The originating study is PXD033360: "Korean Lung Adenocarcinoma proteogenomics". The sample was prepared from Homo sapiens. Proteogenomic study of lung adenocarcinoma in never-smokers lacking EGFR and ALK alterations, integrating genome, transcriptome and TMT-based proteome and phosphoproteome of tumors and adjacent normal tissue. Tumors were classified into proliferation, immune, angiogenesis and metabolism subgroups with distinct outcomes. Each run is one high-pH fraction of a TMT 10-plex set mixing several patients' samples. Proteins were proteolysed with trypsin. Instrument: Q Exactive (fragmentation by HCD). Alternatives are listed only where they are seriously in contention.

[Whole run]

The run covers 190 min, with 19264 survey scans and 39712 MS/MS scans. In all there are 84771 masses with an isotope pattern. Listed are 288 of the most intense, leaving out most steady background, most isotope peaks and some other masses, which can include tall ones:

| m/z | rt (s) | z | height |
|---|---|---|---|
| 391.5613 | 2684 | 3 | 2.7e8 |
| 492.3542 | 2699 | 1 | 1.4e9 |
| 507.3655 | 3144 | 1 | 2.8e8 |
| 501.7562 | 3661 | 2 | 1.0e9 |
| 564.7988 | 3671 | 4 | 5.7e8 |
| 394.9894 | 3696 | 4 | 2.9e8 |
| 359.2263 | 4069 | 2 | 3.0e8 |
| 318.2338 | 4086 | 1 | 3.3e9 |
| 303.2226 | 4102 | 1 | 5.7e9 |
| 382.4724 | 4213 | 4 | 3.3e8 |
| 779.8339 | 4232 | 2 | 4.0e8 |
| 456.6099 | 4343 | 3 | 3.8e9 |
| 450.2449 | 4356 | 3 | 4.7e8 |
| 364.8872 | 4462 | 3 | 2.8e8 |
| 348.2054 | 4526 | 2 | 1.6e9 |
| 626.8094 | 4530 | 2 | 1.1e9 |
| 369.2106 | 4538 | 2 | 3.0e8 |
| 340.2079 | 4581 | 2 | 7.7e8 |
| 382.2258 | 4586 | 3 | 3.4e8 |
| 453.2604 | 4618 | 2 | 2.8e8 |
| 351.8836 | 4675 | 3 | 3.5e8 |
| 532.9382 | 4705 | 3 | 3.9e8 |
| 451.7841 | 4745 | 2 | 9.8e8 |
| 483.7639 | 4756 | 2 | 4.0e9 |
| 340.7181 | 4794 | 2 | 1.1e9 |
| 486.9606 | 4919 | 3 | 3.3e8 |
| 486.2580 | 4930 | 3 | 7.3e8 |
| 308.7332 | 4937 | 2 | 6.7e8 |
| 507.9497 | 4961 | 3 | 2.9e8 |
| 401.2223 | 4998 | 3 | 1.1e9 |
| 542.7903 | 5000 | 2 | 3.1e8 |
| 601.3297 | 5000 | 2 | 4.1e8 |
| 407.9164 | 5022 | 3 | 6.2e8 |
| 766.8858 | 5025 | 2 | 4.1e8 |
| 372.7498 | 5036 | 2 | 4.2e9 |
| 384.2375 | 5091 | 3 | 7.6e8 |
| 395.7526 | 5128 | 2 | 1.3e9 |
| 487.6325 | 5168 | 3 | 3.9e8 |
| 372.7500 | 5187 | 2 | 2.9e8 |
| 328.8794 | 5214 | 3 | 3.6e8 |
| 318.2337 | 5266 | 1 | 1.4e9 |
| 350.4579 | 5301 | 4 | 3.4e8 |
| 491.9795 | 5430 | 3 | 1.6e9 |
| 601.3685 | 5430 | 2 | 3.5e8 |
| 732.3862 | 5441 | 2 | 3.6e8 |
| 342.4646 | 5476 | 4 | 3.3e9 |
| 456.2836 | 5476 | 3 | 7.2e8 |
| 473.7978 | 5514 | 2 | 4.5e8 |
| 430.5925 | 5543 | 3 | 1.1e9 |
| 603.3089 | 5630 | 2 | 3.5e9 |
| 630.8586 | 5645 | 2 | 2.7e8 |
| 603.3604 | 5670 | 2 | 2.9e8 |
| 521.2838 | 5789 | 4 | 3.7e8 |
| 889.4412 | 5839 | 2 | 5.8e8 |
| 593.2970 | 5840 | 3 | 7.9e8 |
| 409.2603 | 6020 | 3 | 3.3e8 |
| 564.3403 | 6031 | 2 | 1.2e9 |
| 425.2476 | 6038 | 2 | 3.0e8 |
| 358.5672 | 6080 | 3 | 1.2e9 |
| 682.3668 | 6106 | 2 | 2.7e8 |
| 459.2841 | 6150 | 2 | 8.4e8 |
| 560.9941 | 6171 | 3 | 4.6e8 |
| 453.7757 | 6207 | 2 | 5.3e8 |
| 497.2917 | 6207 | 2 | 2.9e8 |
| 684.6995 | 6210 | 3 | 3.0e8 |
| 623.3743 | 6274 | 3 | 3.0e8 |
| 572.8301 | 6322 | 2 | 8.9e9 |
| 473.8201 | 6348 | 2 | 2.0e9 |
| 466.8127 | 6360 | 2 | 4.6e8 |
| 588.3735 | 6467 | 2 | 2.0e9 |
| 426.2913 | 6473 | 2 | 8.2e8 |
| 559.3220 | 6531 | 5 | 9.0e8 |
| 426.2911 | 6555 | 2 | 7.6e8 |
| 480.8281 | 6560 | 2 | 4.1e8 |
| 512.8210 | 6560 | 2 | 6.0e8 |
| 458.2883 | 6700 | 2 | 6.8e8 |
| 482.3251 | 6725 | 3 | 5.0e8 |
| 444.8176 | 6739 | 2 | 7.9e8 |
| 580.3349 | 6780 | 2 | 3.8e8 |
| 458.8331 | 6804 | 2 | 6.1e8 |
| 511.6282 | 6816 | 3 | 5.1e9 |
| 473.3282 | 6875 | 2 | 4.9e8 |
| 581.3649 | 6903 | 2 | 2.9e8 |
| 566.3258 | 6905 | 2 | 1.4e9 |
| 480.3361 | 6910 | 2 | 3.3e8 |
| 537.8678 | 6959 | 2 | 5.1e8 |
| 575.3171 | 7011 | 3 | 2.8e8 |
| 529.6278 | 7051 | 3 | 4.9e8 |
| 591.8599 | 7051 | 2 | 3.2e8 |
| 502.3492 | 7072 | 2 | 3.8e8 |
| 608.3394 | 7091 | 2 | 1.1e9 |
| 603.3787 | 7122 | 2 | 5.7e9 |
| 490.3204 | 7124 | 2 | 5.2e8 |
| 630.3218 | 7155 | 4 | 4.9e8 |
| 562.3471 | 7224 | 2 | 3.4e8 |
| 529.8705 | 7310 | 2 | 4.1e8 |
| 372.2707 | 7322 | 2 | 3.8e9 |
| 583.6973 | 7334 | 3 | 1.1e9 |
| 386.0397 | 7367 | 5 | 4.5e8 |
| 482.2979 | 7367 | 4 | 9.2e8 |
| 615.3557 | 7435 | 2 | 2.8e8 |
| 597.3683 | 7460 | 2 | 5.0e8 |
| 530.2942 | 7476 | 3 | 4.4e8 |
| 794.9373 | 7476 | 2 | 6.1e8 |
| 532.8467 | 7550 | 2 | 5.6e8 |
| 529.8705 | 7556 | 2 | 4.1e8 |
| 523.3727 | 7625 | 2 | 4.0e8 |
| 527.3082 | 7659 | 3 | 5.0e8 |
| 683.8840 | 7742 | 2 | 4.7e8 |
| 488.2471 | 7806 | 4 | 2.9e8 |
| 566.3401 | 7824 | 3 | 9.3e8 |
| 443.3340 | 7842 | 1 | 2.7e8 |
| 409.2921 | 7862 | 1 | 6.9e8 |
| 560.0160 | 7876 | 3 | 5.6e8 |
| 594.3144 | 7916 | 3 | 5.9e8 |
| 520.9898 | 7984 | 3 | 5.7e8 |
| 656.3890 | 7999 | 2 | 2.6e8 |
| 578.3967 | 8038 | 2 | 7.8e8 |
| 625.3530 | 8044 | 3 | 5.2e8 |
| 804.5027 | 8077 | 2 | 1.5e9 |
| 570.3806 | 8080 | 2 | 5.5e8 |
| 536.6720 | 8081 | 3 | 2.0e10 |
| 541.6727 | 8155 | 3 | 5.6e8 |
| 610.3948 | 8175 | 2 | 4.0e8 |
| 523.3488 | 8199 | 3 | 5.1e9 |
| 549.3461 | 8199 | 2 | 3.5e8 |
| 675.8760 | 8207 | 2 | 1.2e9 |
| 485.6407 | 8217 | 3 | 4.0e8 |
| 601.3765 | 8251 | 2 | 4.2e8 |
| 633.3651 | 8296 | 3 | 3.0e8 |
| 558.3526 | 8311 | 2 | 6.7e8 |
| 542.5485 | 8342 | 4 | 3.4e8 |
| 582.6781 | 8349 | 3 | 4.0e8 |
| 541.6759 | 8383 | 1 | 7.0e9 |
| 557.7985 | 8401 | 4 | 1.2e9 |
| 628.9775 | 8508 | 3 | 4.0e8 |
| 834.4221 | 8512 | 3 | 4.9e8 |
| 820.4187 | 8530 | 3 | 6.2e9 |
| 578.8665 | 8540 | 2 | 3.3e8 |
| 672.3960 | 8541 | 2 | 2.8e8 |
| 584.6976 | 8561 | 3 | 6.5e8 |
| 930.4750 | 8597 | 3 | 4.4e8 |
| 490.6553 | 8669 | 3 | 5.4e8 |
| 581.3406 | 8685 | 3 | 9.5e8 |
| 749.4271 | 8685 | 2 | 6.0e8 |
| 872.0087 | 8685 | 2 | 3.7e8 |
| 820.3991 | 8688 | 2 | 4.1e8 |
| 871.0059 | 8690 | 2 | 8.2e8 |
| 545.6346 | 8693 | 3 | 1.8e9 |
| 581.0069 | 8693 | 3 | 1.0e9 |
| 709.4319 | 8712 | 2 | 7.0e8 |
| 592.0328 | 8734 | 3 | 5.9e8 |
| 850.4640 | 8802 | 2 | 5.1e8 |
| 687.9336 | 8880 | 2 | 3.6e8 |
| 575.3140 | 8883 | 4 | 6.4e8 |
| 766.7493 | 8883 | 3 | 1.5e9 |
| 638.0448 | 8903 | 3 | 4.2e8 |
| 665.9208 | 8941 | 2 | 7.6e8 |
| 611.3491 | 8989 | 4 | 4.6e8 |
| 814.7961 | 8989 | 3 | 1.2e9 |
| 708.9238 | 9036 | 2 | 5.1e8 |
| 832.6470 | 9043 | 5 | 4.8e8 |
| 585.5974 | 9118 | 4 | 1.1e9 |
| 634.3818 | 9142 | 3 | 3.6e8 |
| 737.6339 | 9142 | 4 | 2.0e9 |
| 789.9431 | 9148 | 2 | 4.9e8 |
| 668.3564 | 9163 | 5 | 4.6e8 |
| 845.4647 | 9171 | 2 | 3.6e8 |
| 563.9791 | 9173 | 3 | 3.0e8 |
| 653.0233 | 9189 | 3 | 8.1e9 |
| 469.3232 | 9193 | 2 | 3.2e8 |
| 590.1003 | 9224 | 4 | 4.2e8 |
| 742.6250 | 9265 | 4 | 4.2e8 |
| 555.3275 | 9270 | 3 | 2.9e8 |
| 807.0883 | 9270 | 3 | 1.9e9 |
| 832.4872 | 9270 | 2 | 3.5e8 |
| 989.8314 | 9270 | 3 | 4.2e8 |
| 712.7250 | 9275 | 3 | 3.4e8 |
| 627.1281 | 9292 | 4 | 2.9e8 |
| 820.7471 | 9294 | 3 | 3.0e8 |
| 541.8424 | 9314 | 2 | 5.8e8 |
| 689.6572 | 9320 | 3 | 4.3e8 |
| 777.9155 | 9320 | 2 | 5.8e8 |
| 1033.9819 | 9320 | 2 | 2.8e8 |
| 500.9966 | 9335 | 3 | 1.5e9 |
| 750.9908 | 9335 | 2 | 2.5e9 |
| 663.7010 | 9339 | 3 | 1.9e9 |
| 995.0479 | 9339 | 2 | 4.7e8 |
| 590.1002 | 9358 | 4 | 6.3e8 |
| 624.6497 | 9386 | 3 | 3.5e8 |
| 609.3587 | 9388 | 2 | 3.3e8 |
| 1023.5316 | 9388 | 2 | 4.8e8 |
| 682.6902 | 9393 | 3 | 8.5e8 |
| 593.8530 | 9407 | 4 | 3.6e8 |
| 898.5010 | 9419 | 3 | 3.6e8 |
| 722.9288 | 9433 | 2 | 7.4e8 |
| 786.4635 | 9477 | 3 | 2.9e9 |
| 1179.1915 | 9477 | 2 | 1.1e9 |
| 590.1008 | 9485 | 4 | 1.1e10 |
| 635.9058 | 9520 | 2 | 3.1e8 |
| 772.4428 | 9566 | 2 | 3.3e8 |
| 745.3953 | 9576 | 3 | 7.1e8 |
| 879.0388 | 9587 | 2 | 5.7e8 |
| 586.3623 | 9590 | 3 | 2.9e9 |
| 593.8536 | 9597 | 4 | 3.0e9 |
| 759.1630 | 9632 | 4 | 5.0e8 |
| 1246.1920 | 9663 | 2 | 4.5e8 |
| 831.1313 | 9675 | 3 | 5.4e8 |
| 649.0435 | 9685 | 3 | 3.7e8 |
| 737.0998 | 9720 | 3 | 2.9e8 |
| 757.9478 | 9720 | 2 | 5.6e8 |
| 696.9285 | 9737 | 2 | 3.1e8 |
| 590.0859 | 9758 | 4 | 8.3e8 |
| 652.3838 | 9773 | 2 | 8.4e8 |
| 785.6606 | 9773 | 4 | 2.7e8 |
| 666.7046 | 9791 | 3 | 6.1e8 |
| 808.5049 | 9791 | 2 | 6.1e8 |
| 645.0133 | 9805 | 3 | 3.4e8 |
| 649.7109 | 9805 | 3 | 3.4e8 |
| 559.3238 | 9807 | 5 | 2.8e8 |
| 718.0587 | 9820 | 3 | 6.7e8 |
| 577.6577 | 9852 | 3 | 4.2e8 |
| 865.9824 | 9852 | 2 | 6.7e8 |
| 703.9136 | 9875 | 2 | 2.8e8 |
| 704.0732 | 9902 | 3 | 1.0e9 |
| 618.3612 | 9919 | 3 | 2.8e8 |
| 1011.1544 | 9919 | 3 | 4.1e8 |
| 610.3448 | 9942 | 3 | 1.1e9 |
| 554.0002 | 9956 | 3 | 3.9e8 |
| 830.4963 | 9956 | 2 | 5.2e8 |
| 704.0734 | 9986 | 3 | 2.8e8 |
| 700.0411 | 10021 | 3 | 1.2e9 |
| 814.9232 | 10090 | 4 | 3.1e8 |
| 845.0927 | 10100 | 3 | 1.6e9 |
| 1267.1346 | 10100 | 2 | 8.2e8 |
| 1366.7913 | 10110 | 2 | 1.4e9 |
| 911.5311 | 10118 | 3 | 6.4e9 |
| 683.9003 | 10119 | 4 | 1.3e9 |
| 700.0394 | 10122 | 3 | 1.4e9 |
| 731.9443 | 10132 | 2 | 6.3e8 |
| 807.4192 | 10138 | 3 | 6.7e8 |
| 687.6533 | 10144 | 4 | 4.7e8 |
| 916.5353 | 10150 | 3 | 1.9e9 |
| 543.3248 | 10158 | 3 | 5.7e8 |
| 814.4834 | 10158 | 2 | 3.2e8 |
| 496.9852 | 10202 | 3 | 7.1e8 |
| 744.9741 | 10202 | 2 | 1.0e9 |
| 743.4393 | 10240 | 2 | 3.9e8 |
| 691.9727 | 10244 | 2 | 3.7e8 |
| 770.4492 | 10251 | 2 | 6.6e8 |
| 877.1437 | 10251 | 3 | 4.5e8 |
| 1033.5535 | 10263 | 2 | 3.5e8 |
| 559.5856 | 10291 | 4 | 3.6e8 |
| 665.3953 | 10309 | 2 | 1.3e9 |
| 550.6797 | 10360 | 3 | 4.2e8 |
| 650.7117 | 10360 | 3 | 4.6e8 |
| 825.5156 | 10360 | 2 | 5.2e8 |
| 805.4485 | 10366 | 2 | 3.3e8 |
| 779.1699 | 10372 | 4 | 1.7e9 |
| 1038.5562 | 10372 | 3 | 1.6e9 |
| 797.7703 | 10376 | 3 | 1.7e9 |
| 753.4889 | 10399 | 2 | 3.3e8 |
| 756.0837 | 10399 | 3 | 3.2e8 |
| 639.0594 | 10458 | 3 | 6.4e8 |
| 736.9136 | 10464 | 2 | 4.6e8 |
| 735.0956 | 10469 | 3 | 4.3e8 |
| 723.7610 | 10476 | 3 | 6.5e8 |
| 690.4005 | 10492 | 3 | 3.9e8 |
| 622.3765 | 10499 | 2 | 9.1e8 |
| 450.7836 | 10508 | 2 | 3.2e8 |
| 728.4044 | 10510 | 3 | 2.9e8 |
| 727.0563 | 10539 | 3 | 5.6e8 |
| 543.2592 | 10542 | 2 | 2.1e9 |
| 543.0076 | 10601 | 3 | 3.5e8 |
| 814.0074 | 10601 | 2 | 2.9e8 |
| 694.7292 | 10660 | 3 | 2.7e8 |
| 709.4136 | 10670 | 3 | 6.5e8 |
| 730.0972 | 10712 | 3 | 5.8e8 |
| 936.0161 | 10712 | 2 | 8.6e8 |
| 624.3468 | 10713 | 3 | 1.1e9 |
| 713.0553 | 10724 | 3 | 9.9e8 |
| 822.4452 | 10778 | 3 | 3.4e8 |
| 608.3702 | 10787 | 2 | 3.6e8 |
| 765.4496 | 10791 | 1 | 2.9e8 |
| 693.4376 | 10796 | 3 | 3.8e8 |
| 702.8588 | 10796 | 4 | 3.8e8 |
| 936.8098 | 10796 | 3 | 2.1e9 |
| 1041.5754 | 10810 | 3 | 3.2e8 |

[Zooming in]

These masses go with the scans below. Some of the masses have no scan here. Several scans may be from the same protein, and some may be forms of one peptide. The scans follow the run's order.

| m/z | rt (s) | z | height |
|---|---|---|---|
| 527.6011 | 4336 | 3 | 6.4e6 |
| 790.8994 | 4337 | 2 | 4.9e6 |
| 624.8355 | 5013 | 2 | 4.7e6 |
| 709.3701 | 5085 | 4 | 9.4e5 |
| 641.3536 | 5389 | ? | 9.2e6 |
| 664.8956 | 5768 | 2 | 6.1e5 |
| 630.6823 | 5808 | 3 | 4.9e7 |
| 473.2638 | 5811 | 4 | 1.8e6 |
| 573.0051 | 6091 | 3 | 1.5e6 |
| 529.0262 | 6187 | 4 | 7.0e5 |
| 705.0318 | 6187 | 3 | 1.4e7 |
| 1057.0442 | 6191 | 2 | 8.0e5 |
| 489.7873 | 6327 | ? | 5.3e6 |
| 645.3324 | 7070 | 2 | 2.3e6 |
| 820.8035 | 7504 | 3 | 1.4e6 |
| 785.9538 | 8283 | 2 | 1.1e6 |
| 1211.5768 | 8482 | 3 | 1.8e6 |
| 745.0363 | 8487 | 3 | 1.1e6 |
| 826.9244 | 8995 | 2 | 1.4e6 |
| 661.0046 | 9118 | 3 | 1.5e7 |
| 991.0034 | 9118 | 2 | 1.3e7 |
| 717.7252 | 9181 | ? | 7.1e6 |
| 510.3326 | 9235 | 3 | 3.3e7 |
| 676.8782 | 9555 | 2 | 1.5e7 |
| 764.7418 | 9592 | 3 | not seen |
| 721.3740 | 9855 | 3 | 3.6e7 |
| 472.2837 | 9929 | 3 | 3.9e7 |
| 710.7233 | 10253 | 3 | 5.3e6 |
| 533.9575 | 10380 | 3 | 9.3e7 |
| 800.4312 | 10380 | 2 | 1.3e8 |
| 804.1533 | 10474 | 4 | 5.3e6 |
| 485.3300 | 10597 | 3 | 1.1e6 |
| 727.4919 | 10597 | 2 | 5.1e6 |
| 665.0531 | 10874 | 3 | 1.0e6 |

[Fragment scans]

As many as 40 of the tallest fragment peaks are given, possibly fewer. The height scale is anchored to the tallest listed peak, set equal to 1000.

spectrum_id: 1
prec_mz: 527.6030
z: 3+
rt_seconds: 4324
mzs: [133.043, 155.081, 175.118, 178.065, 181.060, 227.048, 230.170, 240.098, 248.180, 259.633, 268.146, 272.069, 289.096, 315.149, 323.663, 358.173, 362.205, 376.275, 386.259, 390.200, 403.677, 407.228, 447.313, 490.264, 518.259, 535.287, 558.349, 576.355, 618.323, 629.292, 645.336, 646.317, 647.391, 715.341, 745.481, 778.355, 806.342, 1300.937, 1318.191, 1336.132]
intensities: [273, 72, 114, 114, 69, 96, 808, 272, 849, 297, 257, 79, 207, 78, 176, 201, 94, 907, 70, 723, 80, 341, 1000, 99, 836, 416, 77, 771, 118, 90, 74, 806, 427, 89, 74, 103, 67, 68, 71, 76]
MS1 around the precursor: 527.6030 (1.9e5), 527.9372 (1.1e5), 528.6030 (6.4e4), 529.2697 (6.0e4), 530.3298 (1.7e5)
Top candidate: (+229.16)-C(+57.02)QQC(+57.02)QAEAK(+229.16)
Est. probability: 0.99
Fragment ions: immonium C(cam) = 133.043 | cleaved tag = 230.170 | internal-QC(+57.02) = 289.096 | a1 = 362.205 | y1 = 376.275 | b1 = 390.200 | y2 = 447.313 | a2 = 490.264 | b2 = 518.259 | y3-18 = 558.349 | y3 = 576.355 | a3 = 618.323 | b3-17 = 629.292 | b3 = 646.317 | y4 = 647.391 | a4 = 778.355 | b4 = 806.342

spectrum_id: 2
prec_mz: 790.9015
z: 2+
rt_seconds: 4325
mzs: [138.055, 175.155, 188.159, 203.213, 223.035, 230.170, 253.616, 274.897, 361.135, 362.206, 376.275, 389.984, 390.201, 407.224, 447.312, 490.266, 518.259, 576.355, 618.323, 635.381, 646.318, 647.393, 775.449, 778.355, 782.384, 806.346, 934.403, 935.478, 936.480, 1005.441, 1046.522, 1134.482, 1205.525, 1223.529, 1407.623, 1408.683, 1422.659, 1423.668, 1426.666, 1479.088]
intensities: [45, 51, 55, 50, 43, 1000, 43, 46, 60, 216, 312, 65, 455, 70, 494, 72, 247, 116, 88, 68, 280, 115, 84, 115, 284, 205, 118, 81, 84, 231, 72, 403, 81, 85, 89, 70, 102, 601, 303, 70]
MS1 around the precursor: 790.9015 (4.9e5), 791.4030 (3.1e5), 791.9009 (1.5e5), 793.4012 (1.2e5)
Same neutral mass as scan 1, at another charge and at about the same time. Shared peaks include that scan's b1, b2, b3, b4, y1, y2, y3 and y4.
Top candidate: (+229.16)-C(+57.02)QQC(+57.02)QAEAK(+229.16)
Est. probability: 0.99
Fragment ions: cleaved tag = 230.170 | a1 = 362.206 | y1 = 376.275 | b1 = 390.201 | y2 = 447.312 | a2 = 490.266 | b2 = 518.259 | y3 = 576.355 | a3 = 618.323 | b3 = 646.318 | y4 = 647.393 | y5 = 775.449 | a4 = 778.355 | p-17^2+ = 782.384 | b4 = 806.346 | b5 = 934.403 | y6 = 935.478 | y6 iso1 = 936.480 | b6 = 1005.441 | y7-17 = 1046.522 | b7 = 1134.482 | b8 = 1205.525

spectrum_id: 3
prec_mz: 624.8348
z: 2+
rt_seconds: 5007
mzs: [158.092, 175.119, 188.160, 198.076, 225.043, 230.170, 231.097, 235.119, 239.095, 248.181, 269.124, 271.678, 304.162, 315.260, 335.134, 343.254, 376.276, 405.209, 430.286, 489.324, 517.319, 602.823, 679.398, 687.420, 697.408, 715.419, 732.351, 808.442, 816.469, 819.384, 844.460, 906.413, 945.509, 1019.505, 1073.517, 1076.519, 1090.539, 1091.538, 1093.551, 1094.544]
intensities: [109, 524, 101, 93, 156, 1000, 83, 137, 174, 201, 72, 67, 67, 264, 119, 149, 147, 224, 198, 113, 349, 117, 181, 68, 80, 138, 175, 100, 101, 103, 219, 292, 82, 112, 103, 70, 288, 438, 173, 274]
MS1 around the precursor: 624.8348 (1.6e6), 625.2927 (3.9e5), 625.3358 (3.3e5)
Top candidate: (+229.16)-ISSPTETER
Est. probability: 0.99
Fragment ions: y1-17 = 158.092 | y1 = 175.119 | cleaved tag = 230.170 | internal-TE = 231.097 | y2 = 304.162 | a1 = 315.260 | b1 = 343.254 | y3 = 405.209 | b2 = 430.286 | a3 = 489.324 | b3 = 517.319 | a5 = 687.420 | b5-18 = 697.408 | b5 = 715.419 | y6 = 732.351 | a6 = 816.469 | y7 = 819.384 | b6 = 844.460 | y8 = 906.413 | b7 = 945.509

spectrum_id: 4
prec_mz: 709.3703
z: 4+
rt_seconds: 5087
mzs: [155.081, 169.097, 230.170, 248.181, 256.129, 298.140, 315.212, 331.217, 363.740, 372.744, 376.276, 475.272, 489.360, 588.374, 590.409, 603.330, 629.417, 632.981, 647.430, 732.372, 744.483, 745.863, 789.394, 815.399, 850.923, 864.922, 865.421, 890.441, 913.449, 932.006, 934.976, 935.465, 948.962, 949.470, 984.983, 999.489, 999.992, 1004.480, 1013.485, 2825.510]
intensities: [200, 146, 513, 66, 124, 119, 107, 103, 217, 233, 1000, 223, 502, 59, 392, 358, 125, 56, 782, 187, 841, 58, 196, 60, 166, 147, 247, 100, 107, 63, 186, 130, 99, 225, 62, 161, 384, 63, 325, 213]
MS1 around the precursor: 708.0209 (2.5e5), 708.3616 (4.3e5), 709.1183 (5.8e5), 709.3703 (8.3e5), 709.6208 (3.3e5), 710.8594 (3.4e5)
Top candidate: (+229.16)-TGSQEGTSM(+15.99)EGSRPAAPAEPGTLK(+229.16) with an M+1 precursor
Est. probability: 0.70
Alternative assignments: (+229.16)-TGSQEGTSMEGSRP(+15.99)AAPAEPGTLK(+229.16) with an M+1 precursor, 0.10; (+229.16)-TGSQEGTSMEGSRPAAP(+15.99)AEPGTLK(+229.16) with an M+1 precursor, 0.10
The peaks do not settle the modification site.
Fragment ions under the best match: internal-PG = 155.081 | internal-PA = 169.097 | cleaved tag = 230.170 | internal-PGT = 256.129 | internal-PAE = 298.140 | y4-18^2+ = 315.212 | b1 = 331.217 | y5-18^2+ = 363.740 | y5^2+ = 372.744 | y1 = 376.276 | b3 = 475.272 | y2 = 489.360 | y3 = 590.409 | b4 = 603.330 | y4-18 = 629.417 | y4 = 647.430 | b5 = 732.372 | y5 = 744.483 | b6 = 789.394 | b7 = 890.441

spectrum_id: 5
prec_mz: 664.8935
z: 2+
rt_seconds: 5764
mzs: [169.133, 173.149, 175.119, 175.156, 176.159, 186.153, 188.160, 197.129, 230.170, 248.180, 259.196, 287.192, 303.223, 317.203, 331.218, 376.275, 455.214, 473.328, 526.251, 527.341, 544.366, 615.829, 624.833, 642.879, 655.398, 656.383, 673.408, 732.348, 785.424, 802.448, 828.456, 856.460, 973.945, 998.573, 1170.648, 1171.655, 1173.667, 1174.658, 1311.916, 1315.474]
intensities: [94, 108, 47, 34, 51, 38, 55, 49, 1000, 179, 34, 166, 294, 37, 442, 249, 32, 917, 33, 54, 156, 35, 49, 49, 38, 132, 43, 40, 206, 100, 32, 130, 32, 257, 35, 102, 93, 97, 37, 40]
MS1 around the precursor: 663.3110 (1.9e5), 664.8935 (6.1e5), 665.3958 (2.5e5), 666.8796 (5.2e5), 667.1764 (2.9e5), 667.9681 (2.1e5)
Top candidate: (+229.16)-TPVEEAPK(+229.16)
Est. probability: 0.99
Fragment ions: internal-PV-28 = 169.133 | internal-PV = 197.129 | cleaved tag = 230.170 | a1 = 303.223 | b1 = 331.218 | y1 = 376.275 | internal-PVEE = 455.214 | y2 = 473.328 | internal-PVEEA = 526.251 | b3 = 527.341 | y3 = 544.366 | y4-18 = 655.398 | b4 = 656.383 | y4 = 673.408 | b5 = 785.424 | y5 = 802.448 | b6 = 856.460 | y7 = 998.573

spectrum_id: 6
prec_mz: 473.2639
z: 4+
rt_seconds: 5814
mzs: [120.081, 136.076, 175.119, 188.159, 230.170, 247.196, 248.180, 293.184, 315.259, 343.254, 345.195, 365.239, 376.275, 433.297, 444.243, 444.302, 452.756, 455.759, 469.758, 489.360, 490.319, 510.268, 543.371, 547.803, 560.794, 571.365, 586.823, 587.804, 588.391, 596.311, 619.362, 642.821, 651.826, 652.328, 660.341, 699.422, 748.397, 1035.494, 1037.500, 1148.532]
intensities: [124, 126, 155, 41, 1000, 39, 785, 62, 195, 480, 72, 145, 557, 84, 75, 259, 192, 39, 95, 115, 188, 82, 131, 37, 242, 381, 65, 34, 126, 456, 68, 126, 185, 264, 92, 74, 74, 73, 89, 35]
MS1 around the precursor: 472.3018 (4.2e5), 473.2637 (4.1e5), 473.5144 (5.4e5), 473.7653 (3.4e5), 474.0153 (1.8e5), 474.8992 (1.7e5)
Top candidate: (+229.16)-LEVQATDREENK(+229.16)
Est. probability: 0.99
Fragment ions: cleaved tag = 230.170 | a1 = 315.259 | b1 = 343.254 | y1 = 376.275 | y5-17^2+ = 444.243 | a2 = 444.302 | y5^2+ = 452.756 | y2 = 490.319 | y6^2+ = 510.268 | a3 = 543.371 | y7^2+ = 560.794 | b3 = 571.365 | y8-17^2+ = 587.804 | y8^2+ = 596.311 | y3 = 619.362 | y9-17^2+ = 651.826 | y9-17^2+ iso1 = 652.328 | y9^2+ = 660.341 | b4 = 699.422 | y4 = 748.397

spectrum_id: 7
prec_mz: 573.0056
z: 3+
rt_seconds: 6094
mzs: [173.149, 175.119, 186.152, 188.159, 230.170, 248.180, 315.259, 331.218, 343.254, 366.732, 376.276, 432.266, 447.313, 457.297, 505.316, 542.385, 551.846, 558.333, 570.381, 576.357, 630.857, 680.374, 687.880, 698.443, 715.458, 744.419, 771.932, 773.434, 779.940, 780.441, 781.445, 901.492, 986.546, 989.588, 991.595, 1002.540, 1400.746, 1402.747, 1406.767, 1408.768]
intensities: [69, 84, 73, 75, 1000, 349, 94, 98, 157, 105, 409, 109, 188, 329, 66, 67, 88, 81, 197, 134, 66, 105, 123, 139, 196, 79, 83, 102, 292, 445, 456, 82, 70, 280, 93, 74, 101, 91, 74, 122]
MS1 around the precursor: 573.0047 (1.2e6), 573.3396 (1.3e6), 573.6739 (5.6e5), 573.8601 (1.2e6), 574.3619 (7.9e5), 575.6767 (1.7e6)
Top candidate: (+229.16)-LNLQTGEREAK(+229.16)
Est. probability: 0.99
Fragment ions: cleaved tag = 230.170 | a1 = 315.259 | b1 = 343.254 | y4^2+ = 366.732 | y1 = 376.276 | y2 = 447.313 | b2 = 457.297 | a3 = 542.385 | b3 = 570.381 | y3 = 576.357 | y9^2+ = 630.857 | y10^2+ = 687.880 | b4 = 698.443 | y6-17 = 901.492 | y7-17 = 1002.540

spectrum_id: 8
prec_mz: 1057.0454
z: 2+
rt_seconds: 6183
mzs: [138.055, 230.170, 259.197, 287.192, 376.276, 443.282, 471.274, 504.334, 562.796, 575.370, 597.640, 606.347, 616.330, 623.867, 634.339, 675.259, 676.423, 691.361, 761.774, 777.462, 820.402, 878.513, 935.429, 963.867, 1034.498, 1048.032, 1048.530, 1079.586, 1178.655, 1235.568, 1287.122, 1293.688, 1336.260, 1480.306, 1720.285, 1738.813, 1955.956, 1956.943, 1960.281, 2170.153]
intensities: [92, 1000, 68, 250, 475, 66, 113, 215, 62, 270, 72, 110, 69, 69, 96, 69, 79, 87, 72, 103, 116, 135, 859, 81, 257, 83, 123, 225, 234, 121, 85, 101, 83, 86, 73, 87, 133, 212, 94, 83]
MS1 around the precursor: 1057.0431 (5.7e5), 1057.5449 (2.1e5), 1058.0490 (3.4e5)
Top candidate: (+229.16)-GPSYGEDVSNTTTAQK(+229.16)
Est. probability: 0.99
Fragment ions: cleaved tag = 230.170 | a1 = 259.197 | b1 = 287.192 | y1 = 376.276 | a3 = 443.282 | b3 = 471.274 | y2 = 504.334 | y3 = 575.370 | a4 = 606.347 | b4-18 = 616.330 | b4 = 634.339 | y4 = 676.423 | b5 = 691.361 | y5 = 777.462 | b6 = 820.402 | y6 = 878.513 | b7 = 935.429 | b8 = 1034.498 | p-18^2+ = 1048.032 | p-17^2+ = 1048.530 | y8 = 1079.586 | y9 = 1178.655 | b10 = 1235.568 | y10 = 1293.688

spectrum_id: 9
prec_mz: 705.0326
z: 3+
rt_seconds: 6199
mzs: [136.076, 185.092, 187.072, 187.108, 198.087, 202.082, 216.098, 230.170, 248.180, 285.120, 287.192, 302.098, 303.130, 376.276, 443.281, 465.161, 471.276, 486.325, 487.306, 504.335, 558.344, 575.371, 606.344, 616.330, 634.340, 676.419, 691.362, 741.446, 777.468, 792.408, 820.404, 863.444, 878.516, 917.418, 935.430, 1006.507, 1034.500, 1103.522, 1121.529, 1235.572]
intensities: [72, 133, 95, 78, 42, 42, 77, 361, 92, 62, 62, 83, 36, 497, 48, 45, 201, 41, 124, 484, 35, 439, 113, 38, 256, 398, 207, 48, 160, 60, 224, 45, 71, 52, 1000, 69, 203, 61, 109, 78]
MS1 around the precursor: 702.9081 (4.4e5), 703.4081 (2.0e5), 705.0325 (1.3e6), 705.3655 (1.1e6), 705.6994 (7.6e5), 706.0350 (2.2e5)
The same neutral mass as scan 8, in a different charge state and at about the same time. The peaks in common include scan 8's b8, b10, y1, y2, y3, y4, y5 and y6.
Top candidate: (+229.16)-GPSYGEDVSNTTTAQK(+229.16)
Est. probability: 0.99
Fragment ions: immonium Y = 136.076 | internal-PS = 185.092 | internal-GE = 187.072 | internal-VS = 187.108 | internal-NT-18 = 198.087 | internal-SN = 202.082 | internal-NT = 216.098 | cleaved tag = 230.170 | internal-SNT-18 = 285.120 | b1 = 287.192 | internal-GED = 302.098 | internal-SNT = 303.130 | y1 = 376.276 | a3 = 443.281 | internal-YGED = 465.161 | b3 = 471.276 | y2-18 = 486.325 | y2-17 = 487.306 | y2 = 504.335 | y3-17 = 558.344 | y3 = 575.371 | a4 = 606.344 | b4-18 = 616.330 | b4 = 634.340 | y4 = 676.419 | b5 = 691.362 | y5 = 777.468 | a6 = 792.408 | b6 = 820.404 | y6 = 878.516 | b7-18 = 917.418 | b7 = 935.430 | a8 = 1006.507 | b8 = 1034.500 | b9-18 = 1103.522 | b9 = 1121.529 | b10 = 1235.572

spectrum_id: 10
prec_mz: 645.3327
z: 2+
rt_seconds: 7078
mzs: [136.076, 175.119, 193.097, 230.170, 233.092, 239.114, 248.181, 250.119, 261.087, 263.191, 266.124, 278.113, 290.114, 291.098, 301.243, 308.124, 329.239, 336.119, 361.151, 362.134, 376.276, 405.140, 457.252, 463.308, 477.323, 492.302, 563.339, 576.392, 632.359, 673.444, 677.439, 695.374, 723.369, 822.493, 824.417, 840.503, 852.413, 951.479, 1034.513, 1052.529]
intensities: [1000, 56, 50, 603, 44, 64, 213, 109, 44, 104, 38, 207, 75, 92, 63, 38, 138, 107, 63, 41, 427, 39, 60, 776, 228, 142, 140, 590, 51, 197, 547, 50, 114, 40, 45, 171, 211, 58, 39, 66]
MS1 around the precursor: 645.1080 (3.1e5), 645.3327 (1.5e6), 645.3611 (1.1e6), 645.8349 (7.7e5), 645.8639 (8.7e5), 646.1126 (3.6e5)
Top candidate: DGYNYTLSK(+229.16)
Est. probability: 0.99
Fragment ions: immonium Y = 136.076 | cleaved tag = 230.170 | internal-YN-28 = 250.119 | internal-YN = 278.113 | a3 = 308.124 | b3 = 336.119 | y1 = 376.276 | y2 = 463.308 | y3 = 576.392 | y4 = 677.439 | y5-18 = 822.493 | y5 = 840.503

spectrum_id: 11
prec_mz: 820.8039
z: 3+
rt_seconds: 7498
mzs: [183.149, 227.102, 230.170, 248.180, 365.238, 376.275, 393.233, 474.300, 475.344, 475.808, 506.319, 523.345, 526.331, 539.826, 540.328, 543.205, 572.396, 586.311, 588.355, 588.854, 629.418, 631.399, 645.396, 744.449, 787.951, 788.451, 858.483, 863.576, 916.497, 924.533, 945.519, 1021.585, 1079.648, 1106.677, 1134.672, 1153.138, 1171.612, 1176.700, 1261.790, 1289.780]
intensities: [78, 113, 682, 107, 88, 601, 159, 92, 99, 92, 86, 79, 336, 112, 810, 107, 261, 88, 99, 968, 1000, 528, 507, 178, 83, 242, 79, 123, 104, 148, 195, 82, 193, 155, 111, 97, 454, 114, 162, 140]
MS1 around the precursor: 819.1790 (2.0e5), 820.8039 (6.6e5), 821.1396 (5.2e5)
Top candidate: (+229.16)-YLK(+229.16)SEPIPESNDGPVK(+229.16)
Est. probability: 0.99
Fragment ions: internal-EP = 227.102 | cleaved tag = 230.170 | a1 = 365.238 | y1 = 376.275 | b1 = 393.233 | y2 = 475.344 | b4^2+ = 475.808 | b2 = 506.319 | b5^2+ = 540.328 | internal-PESND = 543.205 | y3 = 572.396 | y9^2+ = 586.311 | b6^2+ = 588.854 | y4 = 629.418 | b7^2+ = 645.396 | y5 = 744.449 | y6 = 858.483 | b3 = 863.576 | b12^2+ = 916.497 | y7 = 945.519 | b5 = 1079.648 | y9 = 1171.612 | b6 = 1176.700 | a7 = 1261.790 | b7 = 1289.780

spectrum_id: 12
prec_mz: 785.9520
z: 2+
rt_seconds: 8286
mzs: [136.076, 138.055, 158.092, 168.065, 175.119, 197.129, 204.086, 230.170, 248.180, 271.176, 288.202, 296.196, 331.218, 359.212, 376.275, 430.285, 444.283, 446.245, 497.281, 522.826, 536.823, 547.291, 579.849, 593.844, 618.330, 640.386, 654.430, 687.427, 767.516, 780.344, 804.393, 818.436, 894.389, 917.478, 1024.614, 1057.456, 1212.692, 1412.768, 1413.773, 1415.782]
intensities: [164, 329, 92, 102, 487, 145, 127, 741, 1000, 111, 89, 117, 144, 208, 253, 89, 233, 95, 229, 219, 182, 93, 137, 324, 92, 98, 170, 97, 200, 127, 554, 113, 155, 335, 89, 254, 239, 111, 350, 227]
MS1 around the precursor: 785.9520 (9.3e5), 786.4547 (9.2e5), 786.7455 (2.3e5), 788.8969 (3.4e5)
Top candidate: (+229.16)-ESTAGEIPVVAIR
Est. probability: 0.99
Fragment ions: y1-17 = 158.092 | y1 = 175.119 | cleaved tag = 230.170 | y2-17 = 271.176 | y2 = 288.202 | internal-PVV = 296.196 | a1 = 331.218 | b1 = 359.212 | b2 = 446.245 | b3 = 547.291 | b4 = 618.330 | y6 = 654.430 | y7 = 767.516 | b6 = 804.393 | b7 = 917.478 | y10 = 1024.614 | y12 = 1212.692

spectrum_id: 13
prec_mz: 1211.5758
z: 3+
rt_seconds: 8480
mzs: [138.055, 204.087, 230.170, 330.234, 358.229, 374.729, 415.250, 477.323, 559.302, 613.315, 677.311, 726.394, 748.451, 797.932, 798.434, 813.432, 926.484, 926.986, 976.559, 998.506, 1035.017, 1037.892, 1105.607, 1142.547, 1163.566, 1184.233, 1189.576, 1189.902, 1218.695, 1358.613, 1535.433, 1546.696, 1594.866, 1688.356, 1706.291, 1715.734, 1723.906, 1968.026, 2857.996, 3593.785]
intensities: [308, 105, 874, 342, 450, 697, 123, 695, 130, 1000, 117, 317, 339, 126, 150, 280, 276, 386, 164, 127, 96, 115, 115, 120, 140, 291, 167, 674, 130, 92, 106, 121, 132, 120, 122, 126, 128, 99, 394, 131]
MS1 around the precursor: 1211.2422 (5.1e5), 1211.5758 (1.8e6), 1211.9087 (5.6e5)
Top candidate: (+229.16)-QGM(+15.99)DLSANQDEETDQETFQLEIDRDTK(+229.16) with an M+2 precursor
Est. probability: 0.85
Fragment ions: cleaved tag = 230.170 | a1 = 330.234 | b1 = 358.229 | y4^2+ = 374.729 | b2 = 415.250 | y2 = 477.323 | b4-64 = 613.315 | b4 = 677.311 | b5-64 = 726.394 | y4 = 748.451 | y11^2+ = 797.932 | y11^2+ iso1 = 798.434 | b6-64 = 813.432 | y13^2+ = 926.484 | y13^2+ iso1 = 926.986 | y6 = 976.559 | b8-64 = 998.506 | y7 = 1105.607 | y17^2+ = 1163.566 | p-64^3+ = 1189.576 | p-64^3+ iso1 = 1189.902 | y8 = 1218.695 | y11 = 1594.866 | y12 = 1723.906

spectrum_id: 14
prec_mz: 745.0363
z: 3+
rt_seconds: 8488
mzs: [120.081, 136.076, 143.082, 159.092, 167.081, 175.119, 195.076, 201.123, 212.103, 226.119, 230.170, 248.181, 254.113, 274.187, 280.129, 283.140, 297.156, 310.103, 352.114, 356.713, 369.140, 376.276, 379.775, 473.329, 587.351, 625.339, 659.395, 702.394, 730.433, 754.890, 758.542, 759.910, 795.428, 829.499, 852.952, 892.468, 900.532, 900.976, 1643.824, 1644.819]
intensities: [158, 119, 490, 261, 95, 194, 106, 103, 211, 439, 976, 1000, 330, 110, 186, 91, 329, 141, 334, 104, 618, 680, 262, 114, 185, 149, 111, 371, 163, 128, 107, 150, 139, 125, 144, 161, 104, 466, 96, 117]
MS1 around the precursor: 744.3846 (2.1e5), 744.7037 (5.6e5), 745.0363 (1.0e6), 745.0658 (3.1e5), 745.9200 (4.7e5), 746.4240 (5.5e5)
Top candidate: (+42.01)-M(+15.99)QDPNADTEWNDILRK(+229.16)
Est. probability: 0.90
Fragment ions: immonium W = 159.092 | cleaved tag = 230.170 | b2-64 = 254.113 | internal-PNA = 283.140 | b3-64 = 369.140 | y1 = 376.276 | y4^2+ = 379.775 | y7^2+ = 587.351 | y9^2+ = 702.394 | y4 = 758.542 | y10^2+ = 759.910 | y11^2+ = 795.428 | y13-17^2+ = 892.468 | y13^2+ = 900.976

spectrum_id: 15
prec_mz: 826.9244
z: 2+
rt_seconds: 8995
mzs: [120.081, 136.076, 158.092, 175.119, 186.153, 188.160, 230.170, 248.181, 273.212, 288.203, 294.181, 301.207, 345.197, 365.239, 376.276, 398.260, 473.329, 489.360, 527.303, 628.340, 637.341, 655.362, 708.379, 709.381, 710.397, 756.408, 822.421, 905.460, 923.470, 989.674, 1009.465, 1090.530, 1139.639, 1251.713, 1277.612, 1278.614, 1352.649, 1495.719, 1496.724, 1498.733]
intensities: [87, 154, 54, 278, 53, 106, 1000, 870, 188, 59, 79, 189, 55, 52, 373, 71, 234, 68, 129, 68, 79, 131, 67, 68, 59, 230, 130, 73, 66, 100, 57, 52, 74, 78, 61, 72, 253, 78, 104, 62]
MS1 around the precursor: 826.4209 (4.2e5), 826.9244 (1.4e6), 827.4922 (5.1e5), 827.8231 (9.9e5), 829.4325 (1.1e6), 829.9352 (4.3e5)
Top candidate: (+229.16)-APASEEEFQFLR
Est. probability: 0.99
Fragment ions: immonium F = 120.081 | y1-17 = 158.092 | y1 = 175.119 | cleaved tag = 230.170 | a1 = 273.212 | y2 = 288.203 | b1 = 301.207 | b2 = 398.260 | y5 = 710.397 | y6-17 = 822.421 | b8 = 1090.530 | y11 = 1352.649

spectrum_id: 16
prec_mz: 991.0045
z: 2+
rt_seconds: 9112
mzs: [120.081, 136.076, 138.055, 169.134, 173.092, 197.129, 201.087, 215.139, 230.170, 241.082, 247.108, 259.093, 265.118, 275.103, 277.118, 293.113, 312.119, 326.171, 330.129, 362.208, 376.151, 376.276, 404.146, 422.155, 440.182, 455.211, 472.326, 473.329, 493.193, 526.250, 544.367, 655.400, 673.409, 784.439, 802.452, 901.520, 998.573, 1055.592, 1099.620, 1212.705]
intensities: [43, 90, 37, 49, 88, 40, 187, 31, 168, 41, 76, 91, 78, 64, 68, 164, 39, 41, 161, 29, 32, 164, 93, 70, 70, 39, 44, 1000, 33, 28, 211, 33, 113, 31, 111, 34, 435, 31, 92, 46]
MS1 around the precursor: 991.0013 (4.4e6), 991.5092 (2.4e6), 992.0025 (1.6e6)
Compared with scan 5, the neutral mass is about 652.22 Da heavier. Recurring here: scan 5's y1, y2, y3, y4, y5 and y7.
Top candidate: AEEYEFLTPVEEAPK(+229.16)
Est. probability: 0.99
Fragment ions: immonium F = 120.081 | immonium Y = 136.076 | internal-PV-28 = 169.134 | a2 = 173.092 | internal-PV = 197.129 | b2 = 201.087 | internal-LT = 215.139 | cleaved tag = 230.170 | internal-EE-18 = 241.082 | internal-EE = 259.093 | internal-EY-28 = 265.118 | internal-EY-18 = 275.103 | internal-EF = 277.118 | internal-EY = 293.113 | b3-18 = 312.119 | internal-PVE = 326.171 | b3 = 330.129 | internal-FLT = 362.208 | y1 = 376.276 | internal-EEY-18 = 404.146 | internal-EEY = 422.155 | internal-YEF = 440.182 | internal-PVEE = 455.211 | y2 = 473.329 | b4 = 493.193 | internal-PVEEA = 526.250 | y3 = 544.367 | y4-18 = 655.400 | y4 = 673.409 | y5-18 = 784.439 | y5 = 802.452 | y6 = 901.520 | y7 = 998.573 | y8 = 1099.620 | y9 = 1212.705

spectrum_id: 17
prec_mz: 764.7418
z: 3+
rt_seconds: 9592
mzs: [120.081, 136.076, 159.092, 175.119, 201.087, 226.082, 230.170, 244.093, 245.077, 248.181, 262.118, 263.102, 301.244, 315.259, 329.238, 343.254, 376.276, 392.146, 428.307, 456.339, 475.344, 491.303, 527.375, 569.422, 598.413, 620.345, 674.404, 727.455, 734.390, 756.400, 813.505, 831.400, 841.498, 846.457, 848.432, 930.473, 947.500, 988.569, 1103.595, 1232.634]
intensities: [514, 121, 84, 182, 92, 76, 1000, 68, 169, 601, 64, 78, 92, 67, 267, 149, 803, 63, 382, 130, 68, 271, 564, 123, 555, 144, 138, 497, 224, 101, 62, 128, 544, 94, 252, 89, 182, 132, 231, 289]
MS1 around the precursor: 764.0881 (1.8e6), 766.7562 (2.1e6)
Top candidate: (+229.16)-VVVAENFDEIVNNEN(+0.98)K(+229.16)
Est. probability: 0.99
Fragment ions: immonium F = 120.081 | internal-AE = 201.087 | internal-EN-18 = 226.082 | cleaved tag = 230.170 | internal-EN = 244.093 | internal-DE = 245.077 | internal-NF = 262.118 | internal-FD = 263.102 | a1 = 301.244 | b1 = 329.238 | y1 = 376.276 | internal-FDE = 392.146 | b2 = 428.307 | y2 = 491.303 | b3 = 527.375 | b4 = 598.413 | y3 = 620.345 | b5 = 727.455 | y4 = 734.390 | a6 = 813.505 | y5-17 = 831.400 | b6 = 841.498 | y5 = 848.432 | y6-17 = 930.473 | y6 = 947.500 | b7 = 988.569 | b8 = 1103.595 | b9 = 1232.634

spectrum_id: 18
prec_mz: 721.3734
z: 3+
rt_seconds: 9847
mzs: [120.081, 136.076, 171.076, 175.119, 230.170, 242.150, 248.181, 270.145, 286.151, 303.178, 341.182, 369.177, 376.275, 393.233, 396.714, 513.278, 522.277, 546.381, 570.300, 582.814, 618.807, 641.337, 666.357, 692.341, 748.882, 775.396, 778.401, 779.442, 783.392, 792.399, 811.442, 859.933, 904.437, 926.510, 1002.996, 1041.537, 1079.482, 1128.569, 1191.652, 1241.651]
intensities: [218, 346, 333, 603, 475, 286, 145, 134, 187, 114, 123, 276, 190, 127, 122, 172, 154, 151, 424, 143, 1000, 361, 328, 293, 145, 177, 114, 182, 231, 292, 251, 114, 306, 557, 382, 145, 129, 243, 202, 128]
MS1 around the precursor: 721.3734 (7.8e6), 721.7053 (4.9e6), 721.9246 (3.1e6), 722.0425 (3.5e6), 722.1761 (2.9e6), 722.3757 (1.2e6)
Top candidate: (+229.16)-YEGGRELSDFISYLQR
Est. probability: 0.99
Fragment ions: immonium F = 120.081 | immonium Y = 136.076 | y1 = 175.119 | cleaved tag = 230.170 | internal-LQ = 242.150 | y2-17 = 286.151 | y2 = 303.178 | b1 = 393.233 | b5^2+ = 396.714 | b2 = 522.277 | b9^2+ = 618.807 | y5 = 666.357 | b10^2+ = 692.341 | b11^2+ = 748.882 | b5-17 = 775.396 | y6 = 779.442 | b12-18^2+ = 783.392 | b12^2+ = 792.399 | b6-17 = 904.437 | y7 = 926.510 | y8 = 1041.537 | y9 = 1128.569 | y10 = 1241.651

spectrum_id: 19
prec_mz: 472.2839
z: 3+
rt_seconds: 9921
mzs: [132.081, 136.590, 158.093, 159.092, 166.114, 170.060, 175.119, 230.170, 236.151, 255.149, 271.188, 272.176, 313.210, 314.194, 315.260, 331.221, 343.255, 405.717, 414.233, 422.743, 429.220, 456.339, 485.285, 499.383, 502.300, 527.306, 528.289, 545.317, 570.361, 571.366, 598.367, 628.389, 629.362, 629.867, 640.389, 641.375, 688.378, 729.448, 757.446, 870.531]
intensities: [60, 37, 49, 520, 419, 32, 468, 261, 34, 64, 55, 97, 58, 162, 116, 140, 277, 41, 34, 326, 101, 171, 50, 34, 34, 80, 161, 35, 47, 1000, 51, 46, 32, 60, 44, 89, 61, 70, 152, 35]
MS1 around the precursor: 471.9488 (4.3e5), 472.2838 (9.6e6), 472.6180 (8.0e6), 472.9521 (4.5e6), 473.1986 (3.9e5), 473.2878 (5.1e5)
Top candidate: (+229.16)-LLDWLVDRR
Est. probability: 0.99
Fragment ions: y1-17 = 158.093 | immonium W = 159.092 | y2^2+ = 166.114 | y1 = 175.119 | cleaved tag = 230.170 | y2-18 = 313.210 | y2-17 = 314.194 | a1 = 315.260 | y2 = 331.221 | b1 = 343.255 | y6-17^2+ = 414.233 | y6^2+ = 422.743 | y3-17 = 429.220 | b2 = 456.339 | y4-18 = 527.306 | y4-17 = 528.289 | y4 = 545.317 | b3 = 571.366 | y5-18 = 640.389 | y5-17 = 641.375 | a4 = 729.448 | b4 = 757.446 | b5 = 870.531

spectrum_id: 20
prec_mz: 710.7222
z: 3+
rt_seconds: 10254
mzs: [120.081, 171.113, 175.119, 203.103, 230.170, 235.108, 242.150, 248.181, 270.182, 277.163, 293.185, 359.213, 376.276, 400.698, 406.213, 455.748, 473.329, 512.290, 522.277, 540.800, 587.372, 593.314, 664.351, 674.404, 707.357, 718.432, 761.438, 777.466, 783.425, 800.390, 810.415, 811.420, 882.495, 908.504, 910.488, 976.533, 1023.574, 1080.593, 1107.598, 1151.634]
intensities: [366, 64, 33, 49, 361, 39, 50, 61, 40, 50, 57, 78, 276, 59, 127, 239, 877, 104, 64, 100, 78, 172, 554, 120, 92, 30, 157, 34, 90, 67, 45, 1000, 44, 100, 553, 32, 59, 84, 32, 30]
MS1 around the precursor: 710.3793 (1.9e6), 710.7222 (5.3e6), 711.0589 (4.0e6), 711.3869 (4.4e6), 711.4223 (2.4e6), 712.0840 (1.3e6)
Top candidate: (+229.16)-EYAAFVLGAAFSSNPK(+229.16)
Est. probability: 0.90
Fragment ions: immonium F = 120.081 | internal-LG = 171.113 | cleaved tag = 230.170 | internal-YA = 235.108 | internal-LGA = 242.150 | internal-VLG = 270.182 | b1 = 359.213 | y1 = 376.276 | y2 = 473.329 | b2 = 522.277 | y3 = 587.372 | b3 = 593.314 | b4 = 664.351 | y4 = 674.404 | y5 = 761.438 | a5 = 783.425 | b5 = 811.420 | a6 = 882.495 | y6 = 908.504 | b6 = 910.488 | b7 = 1023.574 | b8 = 1080.593 | y9 = 1107.598 | b9 = 1151.634

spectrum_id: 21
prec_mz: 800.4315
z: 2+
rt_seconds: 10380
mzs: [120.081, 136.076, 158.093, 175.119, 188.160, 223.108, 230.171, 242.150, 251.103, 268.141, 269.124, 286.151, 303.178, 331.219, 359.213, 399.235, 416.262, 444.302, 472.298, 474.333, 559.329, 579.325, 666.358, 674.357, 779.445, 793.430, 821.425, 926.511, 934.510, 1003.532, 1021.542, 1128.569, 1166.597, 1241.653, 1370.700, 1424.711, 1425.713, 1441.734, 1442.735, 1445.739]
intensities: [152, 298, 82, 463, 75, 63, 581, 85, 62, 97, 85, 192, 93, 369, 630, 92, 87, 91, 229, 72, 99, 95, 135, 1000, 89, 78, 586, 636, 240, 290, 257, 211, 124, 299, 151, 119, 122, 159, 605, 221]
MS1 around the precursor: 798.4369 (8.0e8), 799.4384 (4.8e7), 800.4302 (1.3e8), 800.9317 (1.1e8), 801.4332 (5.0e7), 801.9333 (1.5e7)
Against scan 18, the neutral mass is about 562.25 Da lighter. The peaks in common include scan 18's y1, y2, y5, y6, y7, y9 and y10.
Top candidate: (+229.16)-ELSDFISYLQR
Est. probability: 0.99
Fragment ions: immonium F = 120.081 | immonium Y = 136.076 | y1-17 = 158.093 | y1 = 175.119 | internal-SY-28 = 223.108 | cleaved tag = 230.171 | internal-LQ = 242.150 | internal-SY = 251.103 | y2-17 = 286.151 | y2 = 303.178 | a1 = 331.219 | b1 = 359.213 | y3-17 = 399.235 | y3 = 416.262 | a2 = 444.302 | b2 = 472.298 | b3 = 559.329 | y4 = 579.325 | y5 = 666.358 | b4 = 674.357 | y6 = 779.445 | a5 = 793.430 | b5 = 821.425 | y7 = 926.511 | b6 = 934.510 | b7-18 = 1003.532 | b7 = 1021.542 | y9 = 1128.569 | b8-18 = 1166.597 | y10 = 1241.653

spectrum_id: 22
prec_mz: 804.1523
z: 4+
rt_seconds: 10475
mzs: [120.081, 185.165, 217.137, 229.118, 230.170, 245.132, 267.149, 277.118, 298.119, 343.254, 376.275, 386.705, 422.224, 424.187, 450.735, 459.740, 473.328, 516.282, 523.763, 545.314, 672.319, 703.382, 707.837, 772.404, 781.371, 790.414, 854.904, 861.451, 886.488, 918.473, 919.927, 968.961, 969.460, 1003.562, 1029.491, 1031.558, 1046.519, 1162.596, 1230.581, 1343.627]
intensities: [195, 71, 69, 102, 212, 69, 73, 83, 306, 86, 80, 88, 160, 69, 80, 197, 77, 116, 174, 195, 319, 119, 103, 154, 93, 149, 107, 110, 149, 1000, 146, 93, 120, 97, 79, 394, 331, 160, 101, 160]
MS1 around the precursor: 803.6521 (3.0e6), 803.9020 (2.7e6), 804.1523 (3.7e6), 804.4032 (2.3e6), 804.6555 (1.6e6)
Top candidate: (+229.16)-ISDTGSAGLM(+15.99)LVEFFAPWC(+57.02)GHC(+57.02)K(+229.16)R
Est. probability: 0.80
Alternative assignments: (+229.16)-ISDTGSAGLMLVEFFAPW(+15.99)C(+57.02)GHC(+57.02)K(+229.16)R, 0.05
The peaks do not settle the modification site.
Fragment ions under the best match: immonium F = 120.081 | internal-VE = 229.118 | cleaved tag = 230.170 | internal-EF = 277.118 | b1 = 343.254 | internal-EFF = 424.187 | y6^2+ = 523.763 | b3 = 545.314 | b5 = 703.382 | b6-18 = 772.404 | b6 = 790.414 | b7 = 861.451 | y5 = 886.488 | b8 = 918.473 | a9 = 1003.562 | y6-17 = 1029.491 | b9 = 1031.558 | y6 = 1046.519

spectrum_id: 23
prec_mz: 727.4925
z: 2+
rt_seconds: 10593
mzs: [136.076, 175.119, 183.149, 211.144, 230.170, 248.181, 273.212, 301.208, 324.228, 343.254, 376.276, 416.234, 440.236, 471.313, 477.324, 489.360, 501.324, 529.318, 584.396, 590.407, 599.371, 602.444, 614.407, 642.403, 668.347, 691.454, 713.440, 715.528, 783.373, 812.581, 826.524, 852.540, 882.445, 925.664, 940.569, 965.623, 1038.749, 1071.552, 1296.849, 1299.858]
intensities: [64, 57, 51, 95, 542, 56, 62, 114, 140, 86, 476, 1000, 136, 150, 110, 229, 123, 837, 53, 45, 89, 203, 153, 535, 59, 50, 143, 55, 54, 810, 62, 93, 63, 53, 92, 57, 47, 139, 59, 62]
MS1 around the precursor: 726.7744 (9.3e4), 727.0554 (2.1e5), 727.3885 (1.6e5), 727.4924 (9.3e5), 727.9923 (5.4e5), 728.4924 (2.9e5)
Top candidate: (+229.16)-ADLIPLLLK(+229.16)
Est. probability: 0.99
Fragment ions: internal-IP-28 = 183.149 | internal-IP = 211.144 | cleaved tag = 230.170 | a1 = 273.212 | b1 = 301.208 | internal-LIP = 324.228 | y1 = 376.276 | b2 = 416.234 | y2 = 489.360 | a3 = 501.324 | b3 = 529.318 | y3 = 602.444 | a4 = 614.407 | b4 = 642.403 | y4 = 715.528 | y5 = 812.581 | b6 = 852.540 | y6 = 925.664 | b7 = 965.623 | y7 = 1038.749

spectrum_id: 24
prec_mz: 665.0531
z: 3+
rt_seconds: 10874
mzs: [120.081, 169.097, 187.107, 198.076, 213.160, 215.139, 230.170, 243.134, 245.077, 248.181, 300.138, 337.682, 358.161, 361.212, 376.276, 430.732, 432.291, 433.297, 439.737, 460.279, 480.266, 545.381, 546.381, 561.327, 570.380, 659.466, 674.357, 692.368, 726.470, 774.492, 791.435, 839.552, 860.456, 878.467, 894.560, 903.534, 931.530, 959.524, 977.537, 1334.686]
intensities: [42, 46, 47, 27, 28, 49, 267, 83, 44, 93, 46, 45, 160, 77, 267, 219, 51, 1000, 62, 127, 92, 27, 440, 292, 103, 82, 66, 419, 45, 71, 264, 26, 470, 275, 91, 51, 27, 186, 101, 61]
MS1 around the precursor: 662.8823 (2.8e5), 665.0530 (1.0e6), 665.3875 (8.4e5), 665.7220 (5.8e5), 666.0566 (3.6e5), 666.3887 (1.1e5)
Top candidate: (+229.16)-MVTMVSVLEDLIGK(+229.16)
Est. probability: 0.99
Fragment ions: internal-VS-18 = 169.097 | internal-VS = 187.107 | internal-VL = 213.160 | internal-LE-28 = 215.139 | cleaved tag = 230.170 | internal-LE = 243.134 | internal-ED = 245.077 | internal-LED = 358.161 | b1 = 361.212 | y1 = 376.276 | y2 = 433.297 | b2 = 460.279 | y3 = 546.381 | b3 = 561.327 | y4 = 659.466 | b4-18 = 674.357 | b4 = 692.368 | y5 = 774.492 | b5 = 791.435 | b6-18 = 860.456 | b6 = 878.467 | y6 = 903.534 | b7-18 = 959.524 | b7 = 977.537 | b10 = 1334.686

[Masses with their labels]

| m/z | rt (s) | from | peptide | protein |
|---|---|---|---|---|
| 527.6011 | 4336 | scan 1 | (+229.16)-C(+57.02)QQC(+57.02)QAEAK(+229.16) | PML |
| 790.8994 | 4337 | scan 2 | (+229.16)-C(+57.02)QQC(+57.02)QAEAK(+229.16) | PML |
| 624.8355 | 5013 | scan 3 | (+229.16)-ISSPTETER | S100A11 |
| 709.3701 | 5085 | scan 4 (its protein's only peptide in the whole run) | (+229.16)-TGSQEGTSM(+15.99)EGSRPAAPAEPGTLK(+229.16) with an M+1 precursor (site uncertain) | HID1 (rests on one peptide) |
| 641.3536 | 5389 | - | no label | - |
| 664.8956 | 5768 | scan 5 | (+229.16)-TPVEEAPK(+229.16) | ARHGDIA (or a close relative) |
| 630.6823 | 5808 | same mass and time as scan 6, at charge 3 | (+229.16)-LEVQATDREENK(+229.16) | TOP1 |
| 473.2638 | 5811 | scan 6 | (+229.16)-LEVQATDREENK(+229.16) | TOP1 |
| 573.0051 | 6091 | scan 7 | (+229.16)-LNLQTGEREAK(+229.16) | SIL1 |
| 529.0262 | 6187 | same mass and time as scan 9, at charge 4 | (+229.16)-GPSYGEDVSNTTTAQK(+229.16) | PML |
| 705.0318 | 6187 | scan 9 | (+229.16)-GPSYGEDVSNTTTAQK(+229.16) | PML |
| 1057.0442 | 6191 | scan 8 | (+229.16)-GPSYGEDVSNTTTAQK(+229.16) | PML |
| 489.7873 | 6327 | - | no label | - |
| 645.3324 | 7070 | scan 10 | DGYNYTLSK(+229.16) | S100A11 |
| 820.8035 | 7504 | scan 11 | (+229.16)-YLK(+229.16)SEPIPESNDGPVK(+229.16) | PDIA3 |
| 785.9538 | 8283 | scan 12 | (+229.16)-ESTAGEIPVVAIR | PDIA3 |
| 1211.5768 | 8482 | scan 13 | (+229.16)-QGM(+15.99)DLSANQDEETDQETFQLEIDRDTK(+229.16) with an M+2 precursor | FSCN1 |
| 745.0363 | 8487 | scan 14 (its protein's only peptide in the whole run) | (+42.01)-M(+15.99)QDPNADTEWNDILRK(+229.16) | PDCL3 (rests on one peptide) |
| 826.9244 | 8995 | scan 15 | (+229.16)-APASEEEFQFLR | PML |
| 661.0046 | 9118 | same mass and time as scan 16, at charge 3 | AEEYEFLTPVEEAPK(+229.16) | ARHGDIA |
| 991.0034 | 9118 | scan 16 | AEEYEFLTPVEEAPK(+229.16) | ARHGDIA |
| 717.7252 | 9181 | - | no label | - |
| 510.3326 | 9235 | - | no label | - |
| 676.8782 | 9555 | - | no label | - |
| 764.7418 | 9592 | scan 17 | (+229.16)-VVVAENFDEIVNNEN(+0.98)K(+229.16) | PDIA3 |
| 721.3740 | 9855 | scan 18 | (+229.16)-YEGGRELSDFISYLQR | PDIA3 |
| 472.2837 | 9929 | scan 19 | (+229.16)-LLDWLVDRR | CDK5RAP3 |
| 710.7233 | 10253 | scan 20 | (+229.16)-EYAAFVLGAAFSSNPK(+229.16) | SIL1 |
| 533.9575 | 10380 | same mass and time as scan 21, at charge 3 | (+229.16)-ELSDFISYLQR | PDIA3 |
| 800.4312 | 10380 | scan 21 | (+229.16)-ELSDFISYLQR | PDIA3 |
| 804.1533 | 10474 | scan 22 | (+229.16)-ISDTGSAGLM(+15.99)LVEFFAPWC(+57.02)GHC(+57.02)K(+229.16)R (site uncertain) | PDIA3 |
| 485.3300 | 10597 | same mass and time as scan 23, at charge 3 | (+229.16)-ADLIPLLLK(+229.16) | ANKRD27 |
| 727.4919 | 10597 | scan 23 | (+229.16)-ADLIPLLLK(+229.16) | ANKRD27 |
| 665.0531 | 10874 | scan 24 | (+229.16)-MVTMVSVLEDLIGK(+229.16) | CDK5RAP3 |

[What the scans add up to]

- Scans 1, 2, 8, 9 and 15: 3 peptides of Protein PML (PML, P29590). These scans cover residues 45-65 and 461-476 of its 882 residues.
- Scans 3 and 10: 2 peptides of Protein S100-A11 (S100A11, P31949). These scans cover residues 4-12 and 28-36 of its 105 residues.
- Scans 5 and 16: 2 peptides of Rho GDP-dissociation inhibitor 1 (ARHGDIA, P52565). These scans cover residues 153-167 of its 204 residues. 1 of the peptides could also come from a close relative.
- Scans 7 and 20: 2 peptides of Nucleotide exchange factor SIL1 (SIL1, Q9H173). These scans cover residues 93-103 and 244-259 of its 461 residues.
- Scans 11, 12, 17, 18, 21 and 22: 6 peptides of Protein disulfide-isomerase A3 (PDIA3, P30101). These scans cover residues 39-62, 317-329, 364-395 and 467-482 of its 505 residues.
- Scans 19 and 24: 2 peptides of CDK5 regulatory subunit-associated protein 3 (CDK5RAP3, Q96JB5). These scans cover residues 16-24 and 398-411 of its 506 residues.